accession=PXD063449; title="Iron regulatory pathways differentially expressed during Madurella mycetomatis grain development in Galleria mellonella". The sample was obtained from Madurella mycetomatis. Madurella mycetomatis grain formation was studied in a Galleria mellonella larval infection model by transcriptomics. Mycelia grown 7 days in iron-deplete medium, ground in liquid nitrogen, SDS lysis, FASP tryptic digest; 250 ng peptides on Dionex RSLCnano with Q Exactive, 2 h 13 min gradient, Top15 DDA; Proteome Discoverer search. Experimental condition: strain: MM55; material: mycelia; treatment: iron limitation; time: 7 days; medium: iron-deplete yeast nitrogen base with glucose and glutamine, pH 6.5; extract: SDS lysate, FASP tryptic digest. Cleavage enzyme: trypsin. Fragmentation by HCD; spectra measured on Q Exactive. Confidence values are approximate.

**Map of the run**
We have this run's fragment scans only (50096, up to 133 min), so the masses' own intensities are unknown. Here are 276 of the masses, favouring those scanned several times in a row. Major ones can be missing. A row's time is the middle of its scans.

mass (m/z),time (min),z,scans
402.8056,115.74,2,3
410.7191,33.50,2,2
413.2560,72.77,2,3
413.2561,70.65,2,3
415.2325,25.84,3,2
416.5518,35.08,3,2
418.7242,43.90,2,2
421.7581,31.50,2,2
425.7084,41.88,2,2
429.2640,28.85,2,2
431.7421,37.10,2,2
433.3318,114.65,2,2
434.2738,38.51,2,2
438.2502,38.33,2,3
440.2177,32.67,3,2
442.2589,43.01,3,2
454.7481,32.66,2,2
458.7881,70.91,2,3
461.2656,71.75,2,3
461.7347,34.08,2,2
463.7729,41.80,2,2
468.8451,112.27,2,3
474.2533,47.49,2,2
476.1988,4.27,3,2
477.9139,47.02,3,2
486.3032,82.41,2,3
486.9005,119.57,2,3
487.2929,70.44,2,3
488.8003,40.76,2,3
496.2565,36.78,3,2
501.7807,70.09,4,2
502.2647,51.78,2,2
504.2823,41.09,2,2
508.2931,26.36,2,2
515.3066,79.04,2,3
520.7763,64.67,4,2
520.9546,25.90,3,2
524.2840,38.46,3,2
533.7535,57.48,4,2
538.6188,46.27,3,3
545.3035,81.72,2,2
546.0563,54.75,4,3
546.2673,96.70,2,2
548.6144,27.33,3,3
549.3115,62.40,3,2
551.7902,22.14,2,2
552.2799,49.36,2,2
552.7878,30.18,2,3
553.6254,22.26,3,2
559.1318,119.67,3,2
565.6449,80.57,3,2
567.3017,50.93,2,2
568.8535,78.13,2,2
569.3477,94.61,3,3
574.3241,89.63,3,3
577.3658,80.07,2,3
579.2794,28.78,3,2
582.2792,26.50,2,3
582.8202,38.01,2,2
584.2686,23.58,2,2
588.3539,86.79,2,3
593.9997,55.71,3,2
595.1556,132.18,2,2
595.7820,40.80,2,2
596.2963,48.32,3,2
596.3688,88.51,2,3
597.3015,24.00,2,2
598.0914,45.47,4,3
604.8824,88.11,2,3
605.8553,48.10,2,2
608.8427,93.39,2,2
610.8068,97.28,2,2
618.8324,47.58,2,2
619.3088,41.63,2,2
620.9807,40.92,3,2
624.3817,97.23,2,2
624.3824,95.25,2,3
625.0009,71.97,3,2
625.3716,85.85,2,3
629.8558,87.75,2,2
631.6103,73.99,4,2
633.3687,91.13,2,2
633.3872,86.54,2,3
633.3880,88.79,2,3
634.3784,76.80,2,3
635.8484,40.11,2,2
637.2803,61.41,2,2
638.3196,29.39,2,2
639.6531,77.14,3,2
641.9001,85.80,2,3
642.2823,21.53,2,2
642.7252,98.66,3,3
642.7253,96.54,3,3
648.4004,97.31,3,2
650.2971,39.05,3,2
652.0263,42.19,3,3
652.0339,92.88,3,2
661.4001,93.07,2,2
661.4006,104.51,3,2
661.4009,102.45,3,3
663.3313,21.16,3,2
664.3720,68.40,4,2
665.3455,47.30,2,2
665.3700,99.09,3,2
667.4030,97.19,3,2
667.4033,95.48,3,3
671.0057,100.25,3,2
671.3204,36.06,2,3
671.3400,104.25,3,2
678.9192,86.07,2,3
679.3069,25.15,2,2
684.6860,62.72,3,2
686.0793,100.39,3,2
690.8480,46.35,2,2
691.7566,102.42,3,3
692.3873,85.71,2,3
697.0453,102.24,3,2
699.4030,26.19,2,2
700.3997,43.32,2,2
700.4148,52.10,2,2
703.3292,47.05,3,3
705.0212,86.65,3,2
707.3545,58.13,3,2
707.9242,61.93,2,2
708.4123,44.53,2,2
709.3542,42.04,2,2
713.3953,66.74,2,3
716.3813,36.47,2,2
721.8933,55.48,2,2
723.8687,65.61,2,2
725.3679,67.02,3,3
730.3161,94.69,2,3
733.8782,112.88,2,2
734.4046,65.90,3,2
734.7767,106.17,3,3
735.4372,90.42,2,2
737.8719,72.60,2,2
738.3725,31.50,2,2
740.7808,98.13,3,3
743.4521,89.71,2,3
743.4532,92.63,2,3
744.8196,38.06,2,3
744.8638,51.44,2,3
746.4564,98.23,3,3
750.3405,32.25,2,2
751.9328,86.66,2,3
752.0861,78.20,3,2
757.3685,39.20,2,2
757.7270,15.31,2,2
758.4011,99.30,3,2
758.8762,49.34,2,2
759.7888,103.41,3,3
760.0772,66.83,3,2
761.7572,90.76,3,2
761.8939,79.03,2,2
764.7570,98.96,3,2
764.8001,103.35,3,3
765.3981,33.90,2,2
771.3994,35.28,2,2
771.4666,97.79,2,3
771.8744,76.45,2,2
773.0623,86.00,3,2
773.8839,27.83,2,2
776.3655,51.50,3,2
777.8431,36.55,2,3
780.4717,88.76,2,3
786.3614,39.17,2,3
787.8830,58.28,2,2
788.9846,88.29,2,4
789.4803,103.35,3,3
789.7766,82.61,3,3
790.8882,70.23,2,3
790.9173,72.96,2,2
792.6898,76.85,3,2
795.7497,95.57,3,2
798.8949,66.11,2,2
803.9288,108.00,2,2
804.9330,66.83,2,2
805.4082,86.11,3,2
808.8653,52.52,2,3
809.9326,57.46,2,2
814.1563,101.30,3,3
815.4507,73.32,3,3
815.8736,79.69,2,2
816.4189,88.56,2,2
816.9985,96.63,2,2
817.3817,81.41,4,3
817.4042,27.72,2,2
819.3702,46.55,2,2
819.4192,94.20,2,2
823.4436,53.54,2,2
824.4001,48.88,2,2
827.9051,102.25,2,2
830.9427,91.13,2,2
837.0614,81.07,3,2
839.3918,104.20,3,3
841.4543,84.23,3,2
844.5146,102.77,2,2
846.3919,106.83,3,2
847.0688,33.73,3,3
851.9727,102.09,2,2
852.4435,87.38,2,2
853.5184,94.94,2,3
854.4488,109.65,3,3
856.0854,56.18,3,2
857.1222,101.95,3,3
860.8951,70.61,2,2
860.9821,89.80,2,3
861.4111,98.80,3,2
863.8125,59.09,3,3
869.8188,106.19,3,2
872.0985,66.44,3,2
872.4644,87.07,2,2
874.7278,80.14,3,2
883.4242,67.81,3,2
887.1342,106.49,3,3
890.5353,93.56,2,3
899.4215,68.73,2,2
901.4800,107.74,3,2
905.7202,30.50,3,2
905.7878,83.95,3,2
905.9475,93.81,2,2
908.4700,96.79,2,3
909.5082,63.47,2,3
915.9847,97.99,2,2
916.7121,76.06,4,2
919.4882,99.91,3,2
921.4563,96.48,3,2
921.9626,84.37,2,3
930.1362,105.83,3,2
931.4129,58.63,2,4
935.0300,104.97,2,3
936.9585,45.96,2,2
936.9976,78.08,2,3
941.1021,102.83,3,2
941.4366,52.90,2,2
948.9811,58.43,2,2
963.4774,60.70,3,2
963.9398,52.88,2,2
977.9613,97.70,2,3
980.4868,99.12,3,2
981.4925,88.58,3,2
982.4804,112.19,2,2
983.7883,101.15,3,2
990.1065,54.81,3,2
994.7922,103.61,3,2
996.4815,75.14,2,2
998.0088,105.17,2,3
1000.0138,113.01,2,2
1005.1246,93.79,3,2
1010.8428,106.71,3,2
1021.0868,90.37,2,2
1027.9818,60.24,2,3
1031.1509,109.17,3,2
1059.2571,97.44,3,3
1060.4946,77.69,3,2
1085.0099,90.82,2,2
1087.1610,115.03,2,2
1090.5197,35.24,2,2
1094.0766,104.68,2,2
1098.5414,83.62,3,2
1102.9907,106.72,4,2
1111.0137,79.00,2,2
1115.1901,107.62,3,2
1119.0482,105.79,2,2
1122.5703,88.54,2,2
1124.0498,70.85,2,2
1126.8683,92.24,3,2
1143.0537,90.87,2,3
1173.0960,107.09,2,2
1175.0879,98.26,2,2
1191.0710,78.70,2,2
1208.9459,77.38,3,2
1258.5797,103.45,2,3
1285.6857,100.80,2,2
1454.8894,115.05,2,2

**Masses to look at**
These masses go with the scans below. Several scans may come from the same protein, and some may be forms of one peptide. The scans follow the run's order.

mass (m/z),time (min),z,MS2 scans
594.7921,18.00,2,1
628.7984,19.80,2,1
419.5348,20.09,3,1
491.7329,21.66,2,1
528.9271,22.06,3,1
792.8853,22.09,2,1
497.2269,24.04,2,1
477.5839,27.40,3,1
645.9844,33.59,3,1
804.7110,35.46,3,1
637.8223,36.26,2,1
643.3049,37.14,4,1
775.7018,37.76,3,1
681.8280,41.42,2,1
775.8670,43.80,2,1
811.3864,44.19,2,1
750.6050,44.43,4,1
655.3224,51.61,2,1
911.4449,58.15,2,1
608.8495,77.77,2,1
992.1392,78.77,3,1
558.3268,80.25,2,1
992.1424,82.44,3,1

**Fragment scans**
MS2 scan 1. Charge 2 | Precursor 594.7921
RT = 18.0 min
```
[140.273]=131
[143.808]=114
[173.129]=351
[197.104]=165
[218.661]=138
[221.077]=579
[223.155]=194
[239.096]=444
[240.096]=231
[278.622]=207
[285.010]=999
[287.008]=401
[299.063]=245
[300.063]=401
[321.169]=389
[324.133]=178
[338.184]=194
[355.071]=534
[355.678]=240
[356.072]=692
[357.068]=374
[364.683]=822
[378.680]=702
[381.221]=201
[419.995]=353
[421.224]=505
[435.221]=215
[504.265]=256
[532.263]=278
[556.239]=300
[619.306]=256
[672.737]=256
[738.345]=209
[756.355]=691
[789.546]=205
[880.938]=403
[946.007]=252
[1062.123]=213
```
Peak annotations:
y_2+ +SD	221.077
b_3+ +SLH	338.184
b_5+ +GH	532.263
b_6+ +S	619.306
b_7+ +H	756.355
b_7++	378.680
b_8++ +I	435.221
b_7-H2O+	738.345
a_2+	173.129
Ranking: {"SLHGHSHIVSD": "high"}

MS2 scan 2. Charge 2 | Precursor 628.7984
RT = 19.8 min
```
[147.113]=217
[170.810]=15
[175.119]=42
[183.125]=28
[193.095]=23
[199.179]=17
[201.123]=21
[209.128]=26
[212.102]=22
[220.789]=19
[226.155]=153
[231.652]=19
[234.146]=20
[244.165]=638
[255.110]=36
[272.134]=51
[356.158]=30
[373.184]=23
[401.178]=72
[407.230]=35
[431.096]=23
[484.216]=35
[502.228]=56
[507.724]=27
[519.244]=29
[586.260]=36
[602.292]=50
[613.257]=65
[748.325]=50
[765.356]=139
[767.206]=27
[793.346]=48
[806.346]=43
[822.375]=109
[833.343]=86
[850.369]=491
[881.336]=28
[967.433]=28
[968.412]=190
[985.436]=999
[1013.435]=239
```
Peak annotations:
y_1+ +K	147.113
y_2+ +P	244.165
y_3+ +Y	407.230
b_2+ +RD	272.134
b_3+ +E	401.178
b_4+ +T	502.228
b_6+ +QY	793.346
b_7+ +G	850.369
b_8+ +Y	1013.435
y_2-H2O+	226.155
b_2-NH3+	255.110
b_4-H2O+	484.216
b_5-NH3+	613.257
b_7-NH3+	833.343
a_3+	373.184
a_6+	765.356
a_7+	822.375
a_8+	985.436
Ranking: {"RDETQYGYPK": "high"}

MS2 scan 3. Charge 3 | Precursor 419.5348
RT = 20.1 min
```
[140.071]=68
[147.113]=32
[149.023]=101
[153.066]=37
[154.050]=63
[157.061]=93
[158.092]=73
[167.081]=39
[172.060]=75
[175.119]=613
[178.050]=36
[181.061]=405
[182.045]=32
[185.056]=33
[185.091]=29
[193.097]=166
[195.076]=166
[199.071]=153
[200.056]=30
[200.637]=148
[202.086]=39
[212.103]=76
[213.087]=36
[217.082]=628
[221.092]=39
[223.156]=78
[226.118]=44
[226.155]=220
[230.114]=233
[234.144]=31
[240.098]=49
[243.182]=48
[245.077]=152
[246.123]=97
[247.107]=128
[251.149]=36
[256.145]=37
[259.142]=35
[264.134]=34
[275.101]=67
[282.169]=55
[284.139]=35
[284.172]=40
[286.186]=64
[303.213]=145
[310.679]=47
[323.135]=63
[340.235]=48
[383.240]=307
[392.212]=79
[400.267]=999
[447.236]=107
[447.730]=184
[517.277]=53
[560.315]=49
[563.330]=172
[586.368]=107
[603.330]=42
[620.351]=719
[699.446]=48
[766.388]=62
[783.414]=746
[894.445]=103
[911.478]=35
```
Peak annotations:
y_1+ +R	175.119
y_2+ +K	303.213
y_3+ +P	400.267
y_3++	200.637
y_4+ +Y	563.330
y_4++	282.169
y_5+ +G	620.351
y_5++	310.679
y_6+ +Y	783.414
y_6++	392.212
y_7+ +Q	911.478
b_2+ +DE	245.077
y_1-NH3+	158.092
y_2-NH3+	286.186
y_3-NH3+	383.240
y_5-NH3+	603.330
y_6-NH3+	766.388
y_7-NH3+	894.445
y_7-NH3++	447.730
a_2+	217.082
int YG-CO	193.097
int TQ-H2O	212.103
int YG	221.092
int PK	226.155
int TQ	230.114
Ranking: {"DETQYGYPKR": "high"}

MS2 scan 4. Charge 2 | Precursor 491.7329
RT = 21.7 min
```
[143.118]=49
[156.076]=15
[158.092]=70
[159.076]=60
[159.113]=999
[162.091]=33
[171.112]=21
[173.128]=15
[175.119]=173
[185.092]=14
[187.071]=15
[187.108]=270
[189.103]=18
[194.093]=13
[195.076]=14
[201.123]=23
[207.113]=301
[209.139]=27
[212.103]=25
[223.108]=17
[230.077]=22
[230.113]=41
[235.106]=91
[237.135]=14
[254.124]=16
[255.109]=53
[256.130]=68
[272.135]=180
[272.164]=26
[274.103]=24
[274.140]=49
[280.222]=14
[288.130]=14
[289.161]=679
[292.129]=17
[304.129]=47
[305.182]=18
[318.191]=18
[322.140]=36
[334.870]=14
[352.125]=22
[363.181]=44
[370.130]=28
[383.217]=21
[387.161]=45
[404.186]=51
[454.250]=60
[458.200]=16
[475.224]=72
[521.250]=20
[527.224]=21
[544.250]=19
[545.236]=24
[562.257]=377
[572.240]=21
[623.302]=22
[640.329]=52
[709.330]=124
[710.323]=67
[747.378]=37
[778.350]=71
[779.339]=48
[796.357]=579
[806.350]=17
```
Peak annotations:
y_1+ +R	175.119
y_2+ +N	289.161
y_3+ +D	404.186
y_4+ +A	475.224
y_5+ +S	562.257
y_6+ +F	709.330
y_7+ +S	796.357
b_2+ +SV	187.108
b_3+ +S	274.140
y_1-NH3+	158.092
y_2-NH3+	272.135
y_3-NH3+	387.161
y_4-NH3+	458.200
y_5-H2O+	544.250
y_5-NH3+	545.236
y_7-H2O+	778.350
b_3-H2O+	256.130
a_2+	159.113
int SA	159.076
int AD	187.071
int SF-CO	207.113
int DN	230.077
int SF	235.106
int SAD	274.103
int SFS-H2O	304.129
int SFS	322.140
Ranking: {"SVSFSADNR": "high"}

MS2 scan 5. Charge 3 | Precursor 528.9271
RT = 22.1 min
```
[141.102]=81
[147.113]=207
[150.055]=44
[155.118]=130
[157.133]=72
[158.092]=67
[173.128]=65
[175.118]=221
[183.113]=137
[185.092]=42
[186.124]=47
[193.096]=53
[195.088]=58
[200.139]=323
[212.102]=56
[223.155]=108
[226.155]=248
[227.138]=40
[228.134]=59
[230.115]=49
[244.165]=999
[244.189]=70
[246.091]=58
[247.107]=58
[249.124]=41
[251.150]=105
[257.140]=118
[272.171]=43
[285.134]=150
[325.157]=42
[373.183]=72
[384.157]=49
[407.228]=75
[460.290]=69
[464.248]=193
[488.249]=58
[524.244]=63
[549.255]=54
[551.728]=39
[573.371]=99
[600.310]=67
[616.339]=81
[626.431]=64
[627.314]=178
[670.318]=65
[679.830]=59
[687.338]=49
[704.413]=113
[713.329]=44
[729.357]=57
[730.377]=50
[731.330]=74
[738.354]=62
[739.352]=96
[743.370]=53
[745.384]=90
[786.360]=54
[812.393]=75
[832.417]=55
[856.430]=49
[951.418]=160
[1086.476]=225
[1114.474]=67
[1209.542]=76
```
Compared with scan 2, this peptide measures about 328.18 Da heavier. Recurring here: that scan's y_1+, y_2+ and y_3+. Shifted by that mass: scan 2's b_2+ to 600.310 (b_5+ here), b_3+ to 729.357 (b_6+ here).
Peak annotations:
y_1+ +K	147.113
y_2+ +P	244.165
y_3+ +Y	407.228
y_4+ +G	464.248
y_5+ +Y	627.314
y_7+ +TQ	856.430
b_2+ +NL	228.134
b_5+ +TRD	600.310
b_6+ +E	729.357
y_2-H2O+	226.155
y_2-NH3+	227.138
y_6-NH3+	738.354
y_11-H2O++	670.318
b_7-H2O+	812.393
a_2+	200.139
int TRD	373.183
int YGY	384.157
Ranking: {"NLTRDETQYGYPK": "high"}

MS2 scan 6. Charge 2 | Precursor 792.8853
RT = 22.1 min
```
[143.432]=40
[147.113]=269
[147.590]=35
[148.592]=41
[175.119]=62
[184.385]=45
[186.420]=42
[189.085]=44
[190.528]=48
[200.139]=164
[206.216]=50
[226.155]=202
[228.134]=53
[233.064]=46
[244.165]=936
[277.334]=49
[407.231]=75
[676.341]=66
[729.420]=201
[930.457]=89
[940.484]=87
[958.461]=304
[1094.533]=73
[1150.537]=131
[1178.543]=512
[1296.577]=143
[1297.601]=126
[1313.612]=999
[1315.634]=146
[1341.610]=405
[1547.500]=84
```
The same neutral mass as scan 5, in a different charge state and at about the same time. Shared peaks include scan 5's b_2+, y_1+, y_2+ and y_3+.
Peak annotations:
y_1+ +K	147.113
y_2+ +P	244.165
y_3+ +Y	407.231
b_2+ +NL	228.134
b_8+	958.461
b_10+ +YG	1178.543
b_11+ +Y	1341.610
y_2-H2O+	226.155
a_2+	200.139
a_11+	1313.612
Ranking: {"NLTRDETQYGYPK": "fairly high"}

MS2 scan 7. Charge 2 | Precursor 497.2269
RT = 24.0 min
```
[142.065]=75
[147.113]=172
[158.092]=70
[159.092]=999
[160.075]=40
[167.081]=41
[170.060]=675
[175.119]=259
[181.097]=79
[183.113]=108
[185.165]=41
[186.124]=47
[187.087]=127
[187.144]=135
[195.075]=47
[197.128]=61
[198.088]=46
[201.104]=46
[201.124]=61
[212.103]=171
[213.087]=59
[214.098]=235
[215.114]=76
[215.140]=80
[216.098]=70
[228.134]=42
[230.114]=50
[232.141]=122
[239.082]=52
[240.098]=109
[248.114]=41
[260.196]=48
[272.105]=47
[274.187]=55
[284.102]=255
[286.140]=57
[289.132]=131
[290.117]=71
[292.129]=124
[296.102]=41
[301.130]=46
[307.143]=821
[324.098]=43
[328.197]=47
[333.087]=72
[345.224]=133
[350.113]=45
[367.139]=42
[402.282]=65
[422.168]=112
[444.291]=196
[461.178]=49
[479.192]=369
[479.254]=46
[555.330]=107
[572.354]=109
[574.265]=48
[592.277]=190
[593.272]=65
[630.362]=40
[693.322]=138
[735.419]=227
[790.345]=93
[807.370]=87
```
Peak annotations:
y_1+ +K	147.113
y_2+ +C[Carbamidomethyl]	307.143
y_3+ +D	422.168
y_4+ +G	479.192
y_4++	240.098
y_5+ +L	592.277
y_6+ +T	693.322
y_7+ +N	807.370
b_2+ +WN	301.130
y_2-H2O+	289.132
y_2-NH3+	290.117
y_4-H2O+	461.178
y_5-H2O+	574.265
y_7-NH3+	790.345
b_2-NH3+	284.102
int TL-CO	187.144
int TL-H2O	197.128
int NT-H2O	198.088
int TL	215.140
int NT	216.098
int LGD	286.140
int GDC[Carbamidomethyl]	333.087
immonium W	159.092
Ranking: {"WNTLGDC[Carbamidomethyl]K": "high"}

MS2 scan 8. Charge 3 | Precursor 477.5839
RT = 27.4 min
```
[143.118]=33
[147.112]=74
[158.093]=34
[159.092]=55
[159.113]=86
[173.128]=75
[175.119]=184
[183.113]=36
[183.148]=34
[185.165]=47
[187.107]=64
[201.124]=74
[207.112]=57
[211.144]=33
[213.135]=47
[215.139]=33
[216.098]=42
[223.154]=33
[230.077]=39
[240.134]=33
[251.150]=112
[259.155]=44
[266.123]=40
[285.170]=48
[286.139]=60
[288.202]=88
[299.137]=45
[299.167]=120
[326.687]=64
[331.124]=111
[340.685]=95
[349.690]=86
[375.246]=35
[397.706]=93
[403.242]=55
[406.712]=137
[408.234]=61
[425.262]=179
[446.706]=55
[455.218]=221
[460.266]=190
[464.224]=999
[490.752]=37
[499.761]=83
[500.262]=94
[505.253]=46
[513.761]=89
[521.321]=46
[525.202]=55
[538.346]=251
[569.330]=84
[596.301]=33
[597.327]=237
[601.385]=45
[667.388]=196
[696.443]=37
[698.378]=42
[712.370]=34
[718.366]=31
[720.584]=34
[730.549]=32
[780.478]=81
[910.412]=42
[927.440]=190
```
Peak annotations:
b_3+ +RFV	403.242
b_4+ +G	460.266
b_5+ +H	597.327
b_5++	299.167
b_6+ +T	698.378
b_6++	349.690
b_7++ +N	406.712
b_8+ +D	927.440
b_8++	464.224
b_9++ +V	513.761
y_2-H2O+	187.107
b_6-H2O++	340.685
b_7-H2O++	397.706
b_8-NH3+	910.412
b_8-H2O++	455.218
b_9-NH3++	505.253
a_3+	375.246
a_5+	569.330
int LS-CO	173.128
int LS-H2O	183.113
int LS	201.124
int TN	216.098
int ND	230.077
int TND	331.124
Ranking: {"RFVGHTNDVLSVS": "high"}

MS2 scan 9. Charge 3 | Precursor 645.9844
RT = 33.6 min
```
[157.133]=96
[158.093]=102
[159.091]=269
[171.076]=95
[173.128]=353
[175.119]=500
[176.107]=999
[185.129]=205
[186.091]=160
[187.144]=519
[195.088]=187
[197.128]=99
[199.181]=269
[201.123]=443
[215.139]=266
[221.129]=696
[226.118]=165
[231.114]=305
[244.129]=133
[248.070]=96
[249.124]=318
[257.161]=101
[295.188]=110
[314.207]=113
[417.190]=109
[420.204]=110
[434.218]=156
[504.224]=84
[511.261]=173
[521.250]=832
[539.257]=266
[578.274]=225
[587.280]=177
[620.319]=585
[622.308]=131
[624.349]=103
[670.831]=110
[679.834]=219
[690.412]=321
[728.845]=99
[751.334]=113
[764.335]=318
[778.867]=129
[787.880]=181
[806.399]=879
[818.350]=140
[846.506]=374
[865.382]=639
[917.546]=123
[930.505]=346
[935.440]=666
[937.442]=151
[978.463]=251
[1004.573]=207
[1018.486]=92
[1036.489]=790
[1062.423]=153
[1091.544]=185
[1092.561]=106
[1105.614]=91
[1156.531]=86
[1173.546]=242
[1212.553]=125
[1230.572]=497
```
Peak annotations:
y_1+ +R	175.119
y_3+ +C[Carbamidomethyl]V	434.218
y_4+ +S	521.250
y_5+ +V	620.319
y_6+ +W	806.399
y_7+ +E	935.440
y_8+ +T	1036.489
y_9+ +H	1173.546
y_9++	587.280
y_10+ +G	1230.572
y_11++ +K	679.834
y_13++ +TD	787.880
b_2+ +FT	249.124
y_1-NH3+	158.093
y_2-NH3+	257.161
y_3-NH3+	417.190
y_4-NH3+	504.224
y_8-H2O+	1018.486
y_9-NH3+	1156.531
y_10-H2O+	1212.553
y_11-H2O++	670.831
y_13-H2O++	778.867
b_2-H2O+	231.114
a_2+	221.129
int TI-CO	187.144
int GH	195.088
int TI-H2O	197.128
int TI	215.139
int DK	244.129
int SC[Carbamidomethyl]	248.070
immonium W	159.091
Ranking: {"FTITDKGHTEWVSC[Carbamidomethyl]VR": "high"}

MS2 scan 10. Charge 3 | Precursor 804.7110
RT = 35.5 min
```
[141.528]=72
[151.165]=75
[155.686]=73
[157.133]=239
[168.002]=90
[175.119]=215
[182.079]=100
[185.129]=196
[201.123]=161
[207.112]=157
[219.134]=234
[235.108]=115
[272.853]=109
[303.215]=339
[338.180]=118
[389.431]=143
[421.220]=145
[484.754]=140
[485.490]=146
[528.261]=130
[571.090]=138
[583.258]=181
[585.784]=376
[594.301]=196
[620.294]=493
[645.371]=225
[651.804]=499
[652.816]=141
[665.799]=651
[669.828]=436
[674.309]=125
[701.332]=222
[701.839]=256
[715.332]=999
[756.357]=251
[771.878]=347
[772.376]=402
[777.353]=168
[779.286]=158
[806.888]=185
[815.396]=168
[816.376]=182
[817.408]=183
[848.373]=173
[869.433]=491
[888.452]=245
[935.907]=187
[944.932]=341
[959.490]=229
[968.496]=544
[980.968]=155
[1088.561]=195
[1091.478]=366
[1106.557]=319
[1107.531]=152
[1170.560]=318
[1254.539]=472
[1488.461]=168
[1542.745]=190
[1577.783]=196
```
Peak annotations:
y_2+ +LS	219.134
b_2+ +SL	201.123
b_3+ +H	338.180
b_7+	756.357
b_8+ +I	869.433
b_9+ +V	968.496
b_9++	484.754
b_11+ +SD	1170.560
b_11++	585.784
b_12++ +C[Carbamidomethyl]	665.799
b_13++ +V	715.332
b_14+ +I	1542.745
b_14++	771.878
b_15++ +S	815.396
b_18++ +SDG	944.932
b_14++ iso1	772.376
Ranking: {"SLHGHSHIVSDC[Carbamidomethyl]VISSDGAYALS": "high"}

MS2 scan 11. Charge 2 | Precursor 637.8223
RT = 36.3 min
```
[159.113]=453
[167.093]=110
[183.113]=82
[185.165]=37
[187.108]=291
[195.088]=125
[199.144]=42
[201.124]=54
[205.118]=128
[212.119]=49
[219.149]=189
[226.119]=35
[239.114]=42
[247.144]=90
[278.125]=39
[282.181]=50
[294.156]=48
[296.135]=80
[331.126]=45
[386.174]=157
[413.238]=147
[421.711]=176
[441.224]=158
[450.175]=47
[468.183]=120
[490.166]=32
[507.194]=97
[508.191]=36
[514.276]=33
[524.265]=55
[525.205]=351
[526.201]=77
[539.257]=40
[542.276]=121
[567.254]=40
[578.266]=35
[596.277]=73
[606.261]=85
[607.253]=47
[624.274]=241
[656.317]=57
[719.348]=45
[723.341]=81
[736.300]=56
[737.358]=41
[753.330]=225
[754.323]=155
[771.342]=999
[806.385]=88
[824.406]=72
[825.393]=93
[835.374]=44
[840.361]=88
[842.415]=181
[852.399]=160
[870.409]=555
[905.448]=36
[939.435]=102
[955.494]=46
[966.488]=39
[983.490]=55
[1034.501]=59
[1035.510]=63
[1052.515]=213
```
Against scan 8, this peptide measures about 156.10 Da lighter. Shifted by that mass, divided by the ion's charge: that scan's b_3+ to 247.144 (b_2+ here), b_5+ to 441.224 (b_4+ here), b_6+ to 542.276 (b_5+ here), b_8+ to 771.342 (b_7+ here), b_8++ to 386.174 (b_7++ here).
Peak annotations:
y_2+ +VS	205.118
b_2+ +FV	247.144
b_4+ +GH	441.224
b_5+ +T	542.276
b_6+ +N	656.317
b_7+ +D	771.342
b_7++	386.174
b_8+ +V	870.409
b_9+ +L	983.490
y_2-H2O+	187.108
b_5-H2O+	524.265
b_7-H2O+	753.330
b_7-NH3+	754.323
b_8-H2O+	852.399
b_10-H2O+	1052.515
a_2+	219.149
a_5+	514.276
a_8+	842.415
a_9+	955.494
int GH-CO	167.093
int LS-H2O	183.113
int GH	195.088
int LS	201.124
int HT	239.114
int GHT-H2O	278.125
int VGH	294.156
int GHT	296.135
int TND	331.126
int HTND	468.183
Ranking: {"FVGHTNDVLSVS": "high"}

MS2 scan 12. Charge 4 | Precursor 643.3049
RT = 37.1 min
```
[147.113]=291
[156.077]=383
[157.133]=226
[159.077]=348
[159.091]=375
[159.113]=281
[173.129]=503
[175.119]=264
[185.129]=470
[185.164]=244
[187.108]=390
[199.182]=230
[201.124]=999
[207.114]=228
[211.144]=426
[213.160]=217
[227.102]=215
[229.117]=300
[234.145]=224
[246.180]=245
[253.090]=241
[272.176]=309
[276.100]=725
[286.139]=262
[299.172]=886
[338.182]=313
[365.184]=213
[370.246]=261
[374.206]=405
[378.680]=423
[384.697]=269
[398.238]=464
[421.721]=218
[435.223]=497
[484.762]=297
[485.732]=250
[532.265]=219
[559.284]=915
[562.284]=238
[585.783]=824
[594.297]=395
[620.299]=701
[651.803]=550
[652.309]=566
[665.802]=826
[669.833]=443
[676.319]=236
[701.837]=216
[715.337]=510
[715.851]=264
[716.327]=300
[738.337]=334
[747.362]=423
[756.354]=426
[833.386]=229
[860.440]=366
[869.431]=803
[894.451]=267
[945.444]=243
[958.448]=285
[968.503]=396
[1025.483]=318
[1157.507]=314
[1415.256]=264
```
Against scan 10, this peptide measures about 158.08 Da heavier. The peaks in common include scan 10's b_3+, b_7+, b_8+, b_9+, b_9++, b_11++, b_12++ and b_13++.
Peak annotations:
b_2+ +SL	201.124
b_3+ +H	338.182
b_5+ +GH	532.265
b_7+ +SH	756.354
b_7++	378.680
b_8+ +I	869.431
b_8++	435.223
b_9+ +V	968.503
b_9++	484.762
b_11++ +SD	585.783
b_12++ +C[Carbamidomethyl]	665.802
b_13++ +V	715.337
y_2-H2O+	159.077
b_7-H2O+	738.337
a_2+	173.129
Ranking: {"SLHGHSHIVSDC[Carbamidomethyl]VISSDGAYALSAS": "fairly high"}

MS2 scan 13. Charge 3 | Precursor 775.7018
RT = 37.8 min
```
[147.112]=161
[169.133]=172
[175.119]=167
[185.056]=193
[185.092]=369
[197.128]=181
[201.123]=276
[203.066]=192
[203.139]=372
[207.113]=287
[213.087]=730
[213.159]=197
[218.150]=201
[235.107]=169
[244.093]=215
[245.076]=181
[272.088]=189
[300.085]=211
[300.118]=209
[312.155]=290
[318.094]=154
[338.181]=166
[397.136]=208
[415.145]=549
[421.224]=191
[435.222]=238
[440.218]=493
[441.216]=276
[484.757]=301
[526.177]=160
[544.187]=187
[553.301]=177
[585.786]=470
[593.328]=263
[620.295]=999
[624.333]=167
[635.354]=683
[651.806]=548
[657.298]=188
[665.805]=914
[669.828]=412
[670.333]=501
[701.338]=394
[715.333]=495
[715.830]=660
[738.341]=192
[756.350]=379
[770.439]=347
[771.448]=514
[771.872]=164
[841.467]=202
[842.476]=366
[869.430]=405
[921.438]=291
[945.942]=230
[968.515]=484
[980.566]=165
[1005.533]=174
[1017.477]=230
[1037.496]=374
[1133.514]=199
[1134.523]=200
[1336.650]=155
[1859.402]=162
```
Against scan 10, this peptide measures about 87.03 Da lighter. Recurring here: scan 10's b_7+, b_8+, b_9+, b_9++, b_11++, b_12++, b_13++ and b_14++.
Peak annotations:
y_2+ +AL	203.139
b_2+ +SL	201.123
b_3+ +H	338.181
b_7+	756.350
b_8+ +I	869.430
b_8++	435.222
b_9+ +V	968.515
b_9++	484.757
b_11++ +SD	585.786
b_12++ +C[Carbamidomethyl]	665.805
b_13++ +V	715.333
b_14++ +I	771.872
b_7-H2O+	738.341
int DGA	244.093
b_13++ iso1	715.830
Ranking: {"SLHGHSHIVSDC[Carbamidomethyl]VISSDGAYAL": "fairly high"}

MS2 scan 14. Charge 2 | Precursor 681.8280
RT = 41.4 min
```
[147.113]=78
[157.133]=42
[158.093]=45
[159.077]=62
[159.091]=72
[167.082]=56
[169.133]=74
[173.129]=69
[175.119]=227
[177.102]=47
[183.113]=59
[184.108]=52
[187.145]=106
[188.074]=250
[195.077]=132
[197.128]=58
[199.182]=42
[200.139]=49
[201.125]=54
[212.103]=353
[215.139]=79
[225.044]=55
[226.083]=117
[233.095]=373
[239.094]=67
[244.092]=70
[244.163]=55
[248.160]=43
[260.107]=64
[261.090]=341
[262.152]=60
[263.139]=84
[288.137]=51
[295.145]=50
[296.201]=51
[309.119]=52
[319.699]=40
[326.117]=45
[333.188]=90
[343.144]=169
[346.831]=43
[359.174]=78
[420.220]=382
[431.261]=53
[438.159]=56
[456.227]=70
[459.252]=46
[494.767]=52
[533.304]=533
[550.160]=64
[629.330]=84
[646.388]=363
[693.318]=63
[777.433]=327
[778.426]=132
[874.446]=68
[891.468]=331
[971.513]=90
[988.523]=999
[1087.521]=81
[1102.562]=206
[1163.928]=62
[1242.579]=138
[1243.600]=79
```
Peak annotations:
y_1+ +R	175.119
y_2+ +S	262.152
y_3+ +A	333.188
y_4+ +S	420.220
y_5+ +L	533.304
y_6+ +L	646.388
y_7+ +M	777.433
y_8+ +N	891.468
y_9+ +P	988.523
y_9++	494.767
y_10+ +N	1102.562
b_2+ +ME	261.090
y_1-NH3+	158.093
y_8-NH3+	874.446
a_2+	233.095
int SA	159.077
int LS-CO	173.129
int LS-H2O	183.113
int NP-CO	184.108
int LS	201.125
int NP	212.103
int EN-H2O	226.083
int EN	244.092
int PNM	343.144
int NML	359.174
int PNML	456.227
Ranking: {"MENPNMLLSASR": "high"}

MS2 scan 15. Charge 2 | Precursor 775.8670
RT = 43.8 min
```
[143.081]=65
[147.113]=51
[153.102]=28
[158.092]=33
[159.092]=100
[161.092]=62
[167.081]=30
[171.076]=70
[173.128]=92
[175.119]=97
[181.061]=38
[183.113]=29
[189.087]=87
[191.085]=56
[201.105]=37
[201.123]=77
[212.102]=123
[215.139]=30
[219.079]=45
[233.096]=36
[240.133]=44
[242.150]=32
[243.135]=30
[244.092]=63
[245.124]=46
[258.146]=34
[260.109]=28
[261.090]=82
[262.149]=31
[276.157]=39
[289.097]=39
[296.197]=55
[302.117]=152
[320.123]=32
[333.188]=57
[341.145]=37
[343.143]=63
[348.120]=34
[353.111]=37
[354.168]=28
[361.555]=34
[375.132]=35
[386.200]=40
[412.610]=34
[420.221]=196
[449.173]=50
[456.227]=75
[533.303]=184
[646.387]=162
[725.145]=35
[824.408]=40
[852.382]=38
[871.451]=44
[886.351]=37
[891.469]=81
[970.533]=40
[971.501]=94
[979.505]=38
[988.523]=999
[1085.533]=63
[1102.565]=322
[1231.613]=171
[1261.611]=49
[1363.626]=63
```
Against scan 14, the neutral mass is about 188.08 Da heavier. The peaks in common include that scan's y_2+, y_3+, y_4+, y_5+, y_6+, y_8+, y_9+ and y_10+. Shifted by that mass: scan 14's b_2+ to 449.173 (b_4+ here).
Peak annotations:
y_1+ +R	175.119
y_2+ +S	262.149
y_3+ +A	333.188
y_4+ +S	420.221
y_5+ +L	533.303
y_6+ +L	646.387
y_8+ +NM	891.469
y_9+ +P	988.523
y_10+ +N	1102.565
y_11+ +E	1231.613
b_2+ +TS	189.087
b_3+ +M	320.123
b_4+ +E	449.173
y_1-NH3+	158.092
y_2-NH3+	245.124
y_9-NH3+	971.501
y_10-NH3+	1085.533
b_2-H2O+	171.076
b_3-H2O+	302.117
a_2+	161.092
int LS-CO	173.128
int LS-H2O	183.113
int SM-CO	191.085
int LS	201.123
int NP	212.102
int SM	219.079
int ME-CO	233.096
int EN	244.092
int ME	261.090
int ENP	341.145
int PNM	343.143
int SME	348.120
int MEN	375.132
int PNML	456.227
Ranking: {"TSMENPNMLLSASR": "high"}

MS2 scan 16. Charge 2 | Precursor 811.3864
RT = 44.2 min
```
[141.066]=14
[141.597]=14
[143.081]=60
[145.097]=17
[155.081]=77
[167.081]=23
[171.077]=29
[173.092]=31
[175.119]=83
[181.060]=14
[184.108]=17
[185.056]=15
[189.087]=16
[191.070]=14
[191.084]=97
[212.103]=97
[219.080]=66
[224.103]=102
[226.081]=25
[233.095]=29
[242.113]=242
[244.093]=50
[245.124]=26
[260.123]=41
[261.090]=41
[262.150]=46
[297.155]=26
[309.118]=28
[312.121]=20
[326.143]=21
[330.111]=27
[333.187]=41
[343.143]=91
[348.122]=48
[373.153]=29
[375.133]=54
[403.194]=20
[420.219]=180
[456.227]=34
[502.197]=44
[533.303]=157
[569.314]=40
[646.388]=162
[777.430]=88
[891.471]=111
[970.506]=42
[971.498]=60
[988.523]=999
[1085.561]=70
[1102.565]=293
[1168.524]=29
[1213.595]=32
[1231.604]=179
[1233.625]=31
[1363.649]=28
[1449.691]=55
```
Compared with scan 15, this peptide measures about 71.04 Da heavier. Recurring here: that scan's y_3+, y_4+, y_5+, y_6+, y_8+, y_9+, y_10+ and y_11+. Shifted by that mass: that scan's b_2+ to 260.123 (b_3+ here).
Peak annotations:
y_1+ +R	175.119
y_2+ +S	262.150
y_3+ +A	333.187
y_4+ +S	420.219
y_5+ +L	533.303
y_6+ +L	646.388
y_7+ +M	777.430
y_8+ +N	891.471
y_9+ +P	988.523
y_10+ +N	1102.565
y_11+ +E	1231.604
y_13+ +SM	1449.691
b_2+ +AT	173.092
b_3+ +S	260.123
y_2-NH3+	245.124
y_4-NH3+	403.194
y_9-H2O+	970.506
y_9-NH3+	971.498
y_11-H2O+	1213.595
b_2-H2O+	155.081
b_3-H2O+	242.113
b_4-H2O+	373.153
b_5-H2O+	502.197
a_2+	145.097
int TS-H2O	171.077
int NP-CO	184.108
int TS	189.087
int SM-CO	191.084
int NP	212.103
int SM	219.080
int EN-H2O	226.081
int ME-CO	233.095
int EN	244.093
int ME	261.090
int NPN	326.143
int SME-H2O	330.111
int PNM	343.143
int SME	348.122
int MEN	375.133
int PNML	456.227
int PNMLL	569.314
Ranking: {"ATSMENPNMLLSASR": "high"}

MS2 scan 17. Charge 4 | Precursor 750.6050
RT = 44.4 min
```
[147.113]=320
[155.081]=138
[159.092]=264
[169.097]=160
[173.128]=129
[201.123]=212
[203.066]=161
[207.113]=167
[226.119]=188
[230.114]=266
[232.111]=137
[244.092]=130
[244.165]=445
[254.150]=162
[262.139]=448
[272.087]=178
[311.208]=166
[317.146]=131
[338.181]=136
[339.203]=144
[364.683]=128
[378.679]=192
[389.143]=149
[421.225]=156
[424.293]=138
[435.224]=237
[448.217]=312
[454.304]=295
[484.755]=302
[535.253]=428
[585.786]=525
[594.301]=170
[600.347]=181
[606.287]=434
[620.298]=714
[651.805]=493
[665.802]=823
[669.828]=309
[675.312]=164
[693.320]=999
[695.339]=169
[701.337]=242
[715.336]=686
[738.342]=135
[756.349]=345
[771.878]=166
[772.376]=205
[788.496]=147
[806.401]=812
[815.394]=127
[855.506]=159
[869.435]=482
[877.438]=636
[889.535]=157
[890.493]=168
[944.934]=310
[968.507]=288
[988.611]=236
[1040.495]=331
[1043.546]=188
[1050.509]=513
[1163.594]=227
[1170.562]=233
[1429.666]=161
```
Compared with scan 12, this peptide measures about 429.20 Da heavier. Shared peaks include that scan's b_7++, b_8+, b_8++, b_9+, b_9++, b_11++, b_12++ and b_13++.
Peak annotations:
y_1+ +K	147.113
y_2+ +D	262.139
y_3+ +W	448.217
y_4+ +S	535.253
y_5+ +A	606.287
y_6+ +S	693.320
y_7+ +L	806.401
y_8+ +A	877.438
y_9+ +Y	1040.495
b_2+ +SL	201.123
b_3+ +H	338.181
b_7+	756.349
b_7++	378.679
b_8+ +I	869.435
b_8++	435.224
b_9+ +V	968.507
b_9++	484.755
b_11+ +SD	1170.562
b_11++	585.786
b_12++ +C[Carbamidomethyl]	665.802
b_13+ +V	1429.666
b_13++	715.336
b_14++ +I	771.878
b_15++ +S	815.394
b_18++ +SDG	944.934
y_6-H2O+	675.312
b_7-H2O+	738.342
a_2+	173.128
int SD	203.066
int DGA	244.092
int SWD	389.143
immonium W	159.092
b_14++ iso1	772.376
Ranking: {"SLHGHSHIVSDC[Carbamidomethyl]VISSDGAYALSASWDK": "high"}

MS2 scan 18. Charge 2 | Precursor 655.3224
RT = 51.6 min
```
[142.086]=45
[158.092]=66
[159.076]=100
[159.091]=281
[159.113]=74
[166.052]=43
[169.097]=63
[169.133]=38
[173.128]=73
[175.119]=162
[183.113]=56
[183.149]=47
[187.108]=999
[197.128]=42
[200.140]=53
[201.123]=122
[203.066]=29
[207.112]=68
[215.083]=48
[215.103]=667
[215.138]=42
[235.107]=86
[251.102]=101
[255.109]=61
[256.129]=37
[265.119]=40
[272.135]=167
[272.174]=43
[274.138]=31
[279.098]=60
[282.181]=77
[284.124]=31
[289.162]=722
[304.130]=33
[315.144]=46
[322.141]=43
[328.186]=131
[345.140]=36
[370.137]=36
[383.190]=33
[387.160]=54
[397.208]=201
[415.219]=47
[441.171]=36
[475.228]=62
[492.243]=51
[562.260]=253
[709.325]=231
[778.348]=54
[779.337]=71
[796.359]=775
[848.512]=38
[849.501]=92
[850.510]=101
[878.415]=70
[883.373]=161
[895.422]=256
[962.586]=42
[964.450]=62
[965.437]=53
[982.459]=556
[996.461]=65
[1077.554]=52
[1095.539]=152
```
Against scan 4, the neutral mass is about 327.18 Da heavier. Recurring here: that scan's y_1+, y_2+, y_4+, y_5+, y_6+ and y_7+.
Peak annotations:
y_1+ +R	175.119
y_2+ +N	289.162
y_4+ +AD	475.228
y_5+ +S	562.260
y_6+ +F	709.325
y_7+ +S	796.359
y_8+ +V	895.422
y_9+ +S	982.459
y_10+ +L	1095.539
b_2+ +DV	215.103
b_3+ +L	328.186
b_4+ +S	415.219
y_1-NH3+	158.092
y_2-NH3+	272.135
y_3-NH3+	387.160
y_7-H2O+	778.348
y_7-NH3+	779.337
y_9-H2O+	964.450
y_9-NH3+	965.437
b_4-H2O+	397.208
a_2+	187.108
int SA	159.076
int LS-CO	173.128
int LS-H2O	183.113
int LS	201.123
int SF-CO	207.112
int SF	235.107
int SVS-H2O	256.129
int SVS	274.138
int SFS-H2O	304.130
int SFS	322.141
Ranking: {"DVLSVSFSADNR": "high"}

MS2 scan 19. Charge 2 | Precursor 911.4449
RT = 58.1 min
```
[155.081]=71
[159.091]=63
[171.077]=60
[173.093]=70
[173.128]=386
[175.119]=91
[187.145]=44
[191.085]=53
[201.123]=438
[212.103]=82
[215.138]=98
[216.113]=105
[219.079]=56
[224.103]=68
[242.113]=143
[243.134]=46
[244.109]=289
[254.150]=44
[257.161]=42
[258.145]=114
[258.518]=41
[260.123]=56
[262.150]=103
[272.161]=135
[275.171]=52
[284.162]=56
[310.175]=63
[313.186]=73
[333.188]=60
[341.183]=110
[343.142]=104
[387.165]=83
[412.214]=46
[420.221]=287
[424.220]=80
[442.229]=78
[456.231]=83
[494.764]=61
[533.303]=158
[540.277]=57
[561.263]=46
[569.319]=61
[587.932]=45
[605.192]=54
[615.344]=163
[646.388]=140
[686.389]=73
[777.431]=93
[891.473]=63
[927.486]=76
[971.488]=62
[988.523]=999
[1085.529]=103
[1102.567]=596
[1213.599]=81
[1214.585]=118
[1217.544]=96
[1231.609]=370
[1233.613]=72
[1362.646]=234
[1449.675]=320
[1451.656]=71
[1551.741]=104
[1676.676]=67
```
Relative to scan 16, this peptide measures about 200.12 Da heavier. Shared peaks include that scan's y_5+, y_6+, y_7+, y_8+, y_9+, y_10+, y_11+ and y_13+.
Peak annotations:
y_1+ +R	175.119
y_2+ +S	262.150
y_3+ +A	333.188
y_4+ +S	420.221
y_5+ +L	533.303
y_6+ +L	646.388
y_7+ +M	777.431
y_8+ +N	891.473
y_9+ +P	988.523
y_9++	494.764
y_10+ +N	1102.567
y_11+ +E	1231.609
y_12+ +M	1362.646
y_13+ +S	1449.675
b_2+ +SL	201.123
b_3+ +A	272.161
y_9-NH3+	971.488
y_10-NH3+	1085.529
y_11-H2O+	1213.599
y_11-NH3+	1214.585
b_3-H2O+	254.150
b_5-H2O+	442.229
a_2+	173.128
int AT-H2O	155.081
int AT	173.093
int SM-CO	191.085
int NP	212.103
int SM	219.079
int ATS-H2O	242.113
int ATS	260.123
int PNM	343.142
Ranking: {"SLATSMENPNMLLSASR": "high"}

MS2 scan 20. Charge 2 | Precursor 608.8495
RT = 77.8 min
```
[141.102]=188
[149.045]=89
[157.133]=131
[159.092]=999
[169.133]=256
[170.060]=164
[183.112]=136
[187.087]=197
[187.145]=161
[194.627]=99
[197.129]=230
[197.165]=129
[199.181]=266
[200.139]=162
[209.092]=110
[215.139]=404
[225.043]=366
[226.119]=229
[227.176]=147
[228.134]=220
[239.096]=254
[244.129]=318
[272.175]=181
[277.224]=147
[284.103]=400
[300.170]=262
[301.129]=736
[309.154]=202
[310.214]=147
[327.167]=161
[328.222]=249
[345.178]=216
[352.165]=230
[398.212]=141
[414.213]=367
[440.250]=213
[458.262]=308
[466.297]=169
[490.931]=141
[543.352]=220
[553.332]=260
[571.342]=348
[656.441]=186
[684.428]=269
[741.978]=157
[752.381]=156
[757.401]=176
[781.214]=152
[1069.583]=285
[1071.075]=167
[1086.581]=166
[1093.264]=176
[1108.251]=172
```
Peak annotations:
b_2+ +DK	244.129
b_3+ +T	345.178
b_4+ +L	458.262
b_5+ +I	571.342
b_6+ +I	684.428
y_2-H2O+	215.139
b_2-H2O+	226.119
b_3-H2O+	327.167
b_4-H2O+	440.250
b_5-H2O+	553.332
a_5+	543.352
int TLI-H2O	310.214
int TLI	328.222
int IWN	414.213
immonium W	159.092
Ranking: {"DKTLIIWNLT": "high"}

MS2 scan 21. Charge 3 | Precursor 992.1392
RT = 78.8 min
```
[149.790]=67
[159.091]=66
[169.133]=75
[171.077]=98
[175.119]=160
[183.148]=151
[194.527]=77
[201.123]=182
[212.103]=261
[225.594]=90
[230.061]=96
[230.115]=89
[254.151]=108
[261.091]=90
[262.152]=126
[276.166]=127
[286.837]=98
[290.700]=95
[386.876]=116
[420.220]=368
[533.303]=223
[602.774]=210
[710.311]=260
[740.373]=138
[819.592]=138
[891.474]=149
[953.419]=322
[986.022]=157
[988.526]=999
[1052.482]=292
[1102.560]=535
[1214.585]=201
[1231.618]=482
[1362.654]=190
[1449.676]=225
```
Compared with scan 19, this peptide measures about 1152.52 Da heavier. Shared peaks include that scan's y_4+, y_5+, y_8+, y_9+, y_10+, y_11+, y_12+ and y_13+.
Peak annotations:
y_1+ +R	175.119
y_2+ +S	262.152
y_4+ +SA	420.220
y_5+ +L	533.303
y_8+ +NML	891.474
y_9+ +P	988.526
y_10+ +N	1102.560
y_11+ +E	1231.618
y_12+ +M	1362.654
y_13+ +S	1449.676
b_7+	710.311
b_9+ +GW	953.419
b_10+ +V	1052.482
y_11-NH3+	1214.585
b_3-H2O+	254.151
int VT	201.123
int NP	212.103
int ME	261.091
immonium W	159.091
Ranking: {"GTLEGHN[Deamidated]GWVTSLATSMENPNMLLSASR": "fairly high"}

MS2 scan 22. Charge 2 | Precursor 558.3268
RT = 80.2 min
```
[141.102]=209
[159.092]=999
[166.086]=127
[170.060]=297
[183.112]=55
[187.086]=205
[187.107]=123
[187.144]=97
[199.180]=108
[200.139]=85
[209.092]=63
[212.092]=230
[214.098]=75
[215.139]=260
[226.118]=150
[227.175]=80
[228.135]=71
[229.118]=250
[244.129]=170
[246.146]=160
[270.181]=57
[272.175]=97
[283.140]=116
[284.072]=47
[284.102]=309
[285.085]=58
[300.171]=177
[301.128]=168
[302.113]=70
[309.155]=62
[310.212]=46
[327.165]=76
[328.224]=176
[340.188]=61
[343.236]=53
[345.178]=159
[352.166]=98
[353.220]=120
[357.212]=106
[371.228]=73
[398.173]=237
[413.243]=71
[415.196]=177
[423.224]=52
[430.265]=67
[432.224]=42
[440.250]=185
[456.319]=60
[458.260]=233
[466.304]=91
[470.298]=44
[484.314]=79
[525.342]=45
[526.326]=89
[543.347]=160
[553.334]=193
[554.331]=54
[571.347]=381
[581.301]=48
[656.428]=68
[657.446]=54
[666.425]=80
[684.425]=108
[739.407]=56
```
Compared with scan 20, this peptide measures about 101.05 Da lighter. Recurring here: scan 20's b_2+, b_3+, b_4+, b_5+ and b_6+.
Peak annotations:
y_2+ +NL	246.146
y_3+ +W	432.224
b_2+ +DK	244.129
b_3+ +T	345.178
b_4+ +L	458.260
b_5+ +I	571.347
b_6+ +I	684.425
y_2-H2O+	228.135
y_2-NH3+	229.118
y_3-NH3+	415.196
b_2-H2O+	226.118
b_3-H2O+	327.165
b_4-H2O+	440.250
b_5-H2O+	553.334
b_6-H2O+	666.425
a_4+	430.265
a_5+	543.347
int TLI-H2O	310.212
int TLI	328.224
int KTL	343.236
int KTLI	456.319
immonium W	159.092
Ranking: {"DKTLIIWNL": "high"}

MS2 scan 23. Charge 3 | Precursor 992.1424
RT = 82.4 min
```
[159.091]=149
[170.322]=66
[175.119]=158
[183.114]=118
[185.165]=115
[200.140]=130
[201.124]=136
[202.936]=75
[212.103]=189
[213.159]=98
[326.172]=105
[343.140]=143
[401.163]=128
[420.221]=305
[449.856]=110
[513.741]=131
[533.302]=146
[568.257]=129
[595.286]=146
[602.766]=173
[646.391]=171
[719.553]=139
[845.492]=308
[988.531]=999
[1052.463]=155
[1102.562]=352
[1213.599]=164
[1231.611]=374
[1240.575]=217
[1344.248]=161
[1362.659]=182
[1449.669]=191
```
The same precursor as scan 21, but 4 min later. Shared peaks include that scan's y_1+, y_4+, y_5+, y_9+, y_10+, y_11+, y_12+ and y_13+.
Peak annotations:
y_1+ +R	175.119
y_4+ +SAS	420.221
y_5+ +L	533.302
y_6+ +L	646.391
y_9+ +PNM	988.531
y_10+ +N	1102.562
y_11+ +E	1231.611
y_12+ +M	1362.659
y_13+ +S	1449.669
b_6+	595.286
b_10+	1052.463
b_12+ +TS	1240.575
y_11-H2O+	1213.599
b_11-H2O++	568.257
int VT-H2O	183.114
int VT	201.124
int NP	212.103
immonium W	159.091
Ranking: {"GTLEGHN[Deamidated]GWVTSLATSMENPNMLLSASR": "fairly high", "GTLEGHNGWVTSLATSMENPNMLLSASR via the M+1 peak": "very low"}
The extra dalton could be deamidation or an isotope peak.

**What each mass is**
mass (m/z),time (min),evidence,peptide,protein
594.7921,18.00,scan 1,SLHGHSHIVSD,Guanine nucleotide-binding protein subunit beta-like protein (A0A175WCS6)
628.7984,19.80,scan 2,RDETQYGYPK,Guanine nucleotide-binding protein subunit beta-like protein (A0A175WCS6)
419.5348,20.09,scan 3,DETQYGYPKR,Guanine nucleotide-binding protein subunit beta-like protein (A0A175WCS6)
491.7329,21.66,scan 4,SVSFSADNR,Guanine nucleotide-binding protein subunit beta-like protein (A0A175WCS6)
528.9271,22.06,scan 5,NLTRDETQYGYPK,Guanine nucleotide-binding protein subunit beta-like protein (A0A175WCS6)
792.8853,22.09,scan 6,NLTRDETQYGYPK,Guanine nucleotide-binding protein subunit beta-like protein (A0A175WCS6)
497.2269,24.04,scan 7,WNTLGDC[Carbamidomethyl]K,Guanine nucleotide-binding protein subunit beta-like protein (A0A175WCS6)
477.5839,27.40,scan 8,RFVGHTNDVLSVS,Guanine nucleotide-binding protein subunit beta-like protein (A0A175WCS6)
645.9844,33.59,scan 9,FTITDKGHTEWVSC[Carbamidomethyl]VR,Guanine nucleotide-binding protein subunit beta-like protein (A0A175WCS6)
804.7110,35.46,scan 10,SLHGHSHIVSDC[Carbamidomethyl]VISSDGAYALS,Guanine nucleotide-binding protein subunit beta-like protein (A0A175WCS6)
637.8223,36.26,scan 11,FVGHTNDVLSVS,Guanine nucleotide-binding protein subunit beta-like protein (A0A175WCS6)
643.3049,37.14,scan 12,SLHGHSHIVSDC[Carbamidomethyl]VISSDGAYALSAS,Guanine nucleotide-binding protein subunit beta-like protein (A0A175WCS6)
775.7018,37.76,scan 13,SLHGHSHIVSDC[Carbamidomethyl]VISSDGAYAL,Guanine nucleotide-binding protein subunit beta-like protein (A0A175WCS6)
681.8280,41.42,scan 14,MENPNMLLSASR,Guanine nucleotide-binding protein subunit beta-like protein (A0A175WCS6)
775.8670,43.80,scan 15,TSMENPNMLLSASR,Guanine nucleotide-binding protein subunit beta-like protein (A0A175WCS6)
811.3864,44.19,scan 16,ATSMENPNMLLSASR,Guanine nucleotide-binding protein subunit beta-like protein (A0A175WCS6)
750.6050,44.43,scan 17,SLHGHSHIVSDC[Carbamidomethyl]VISSDGAYALSASWDK,Guanine nucleotide-binding protein subunit beta-like protein (A0A175WCS6)
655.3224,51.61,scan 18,DVLSVSFSADNR,Guanine nucleotide-binding protein subunit beta-like protein (A0A175WCS6)
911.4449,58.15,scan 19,SLATSMENPNMLLSASR,Guanine nucleotide-binding protein subunit beta-like protein (A0A175WCS6)
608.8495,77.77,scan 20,DKTLIIWNLT,Guanine nucleotide-binding protein subunit beta-like protein (A0A175WCS6)
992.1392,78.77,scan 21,GTLEGHN[Deamidated]GWVTSLATSMENPNMLLSASR,Guanine nucleotide-binding protein subunit beta-like protein (A0A175WCS6)
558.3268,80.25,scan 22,DKTLIIWNL,Guanine nucleotide-binding protein subunit beta-like protein (A0A175WCS6)
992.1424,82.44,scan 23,GTLEGHN[Deamidated]GWVTSLATSMENPNMLLSASR,Guanine nucleotide-binding protein subunit beta-like protein (A0A175WCS6)

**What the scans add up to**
- Scans 1, 2, 3, 4, 5, 6, 7, 8, 9, 10, 11, 12, 13, 14, 15, 16, 17, 18, 19, 20, 21, 22 and 23: 21 peptides of Guanine nucleotide-binding protein subunit beta-like protein (MMYC01_202663, A0A175WCS6). These scans cover residues 9-85, 100-118 and 132-155 of its 316 residues.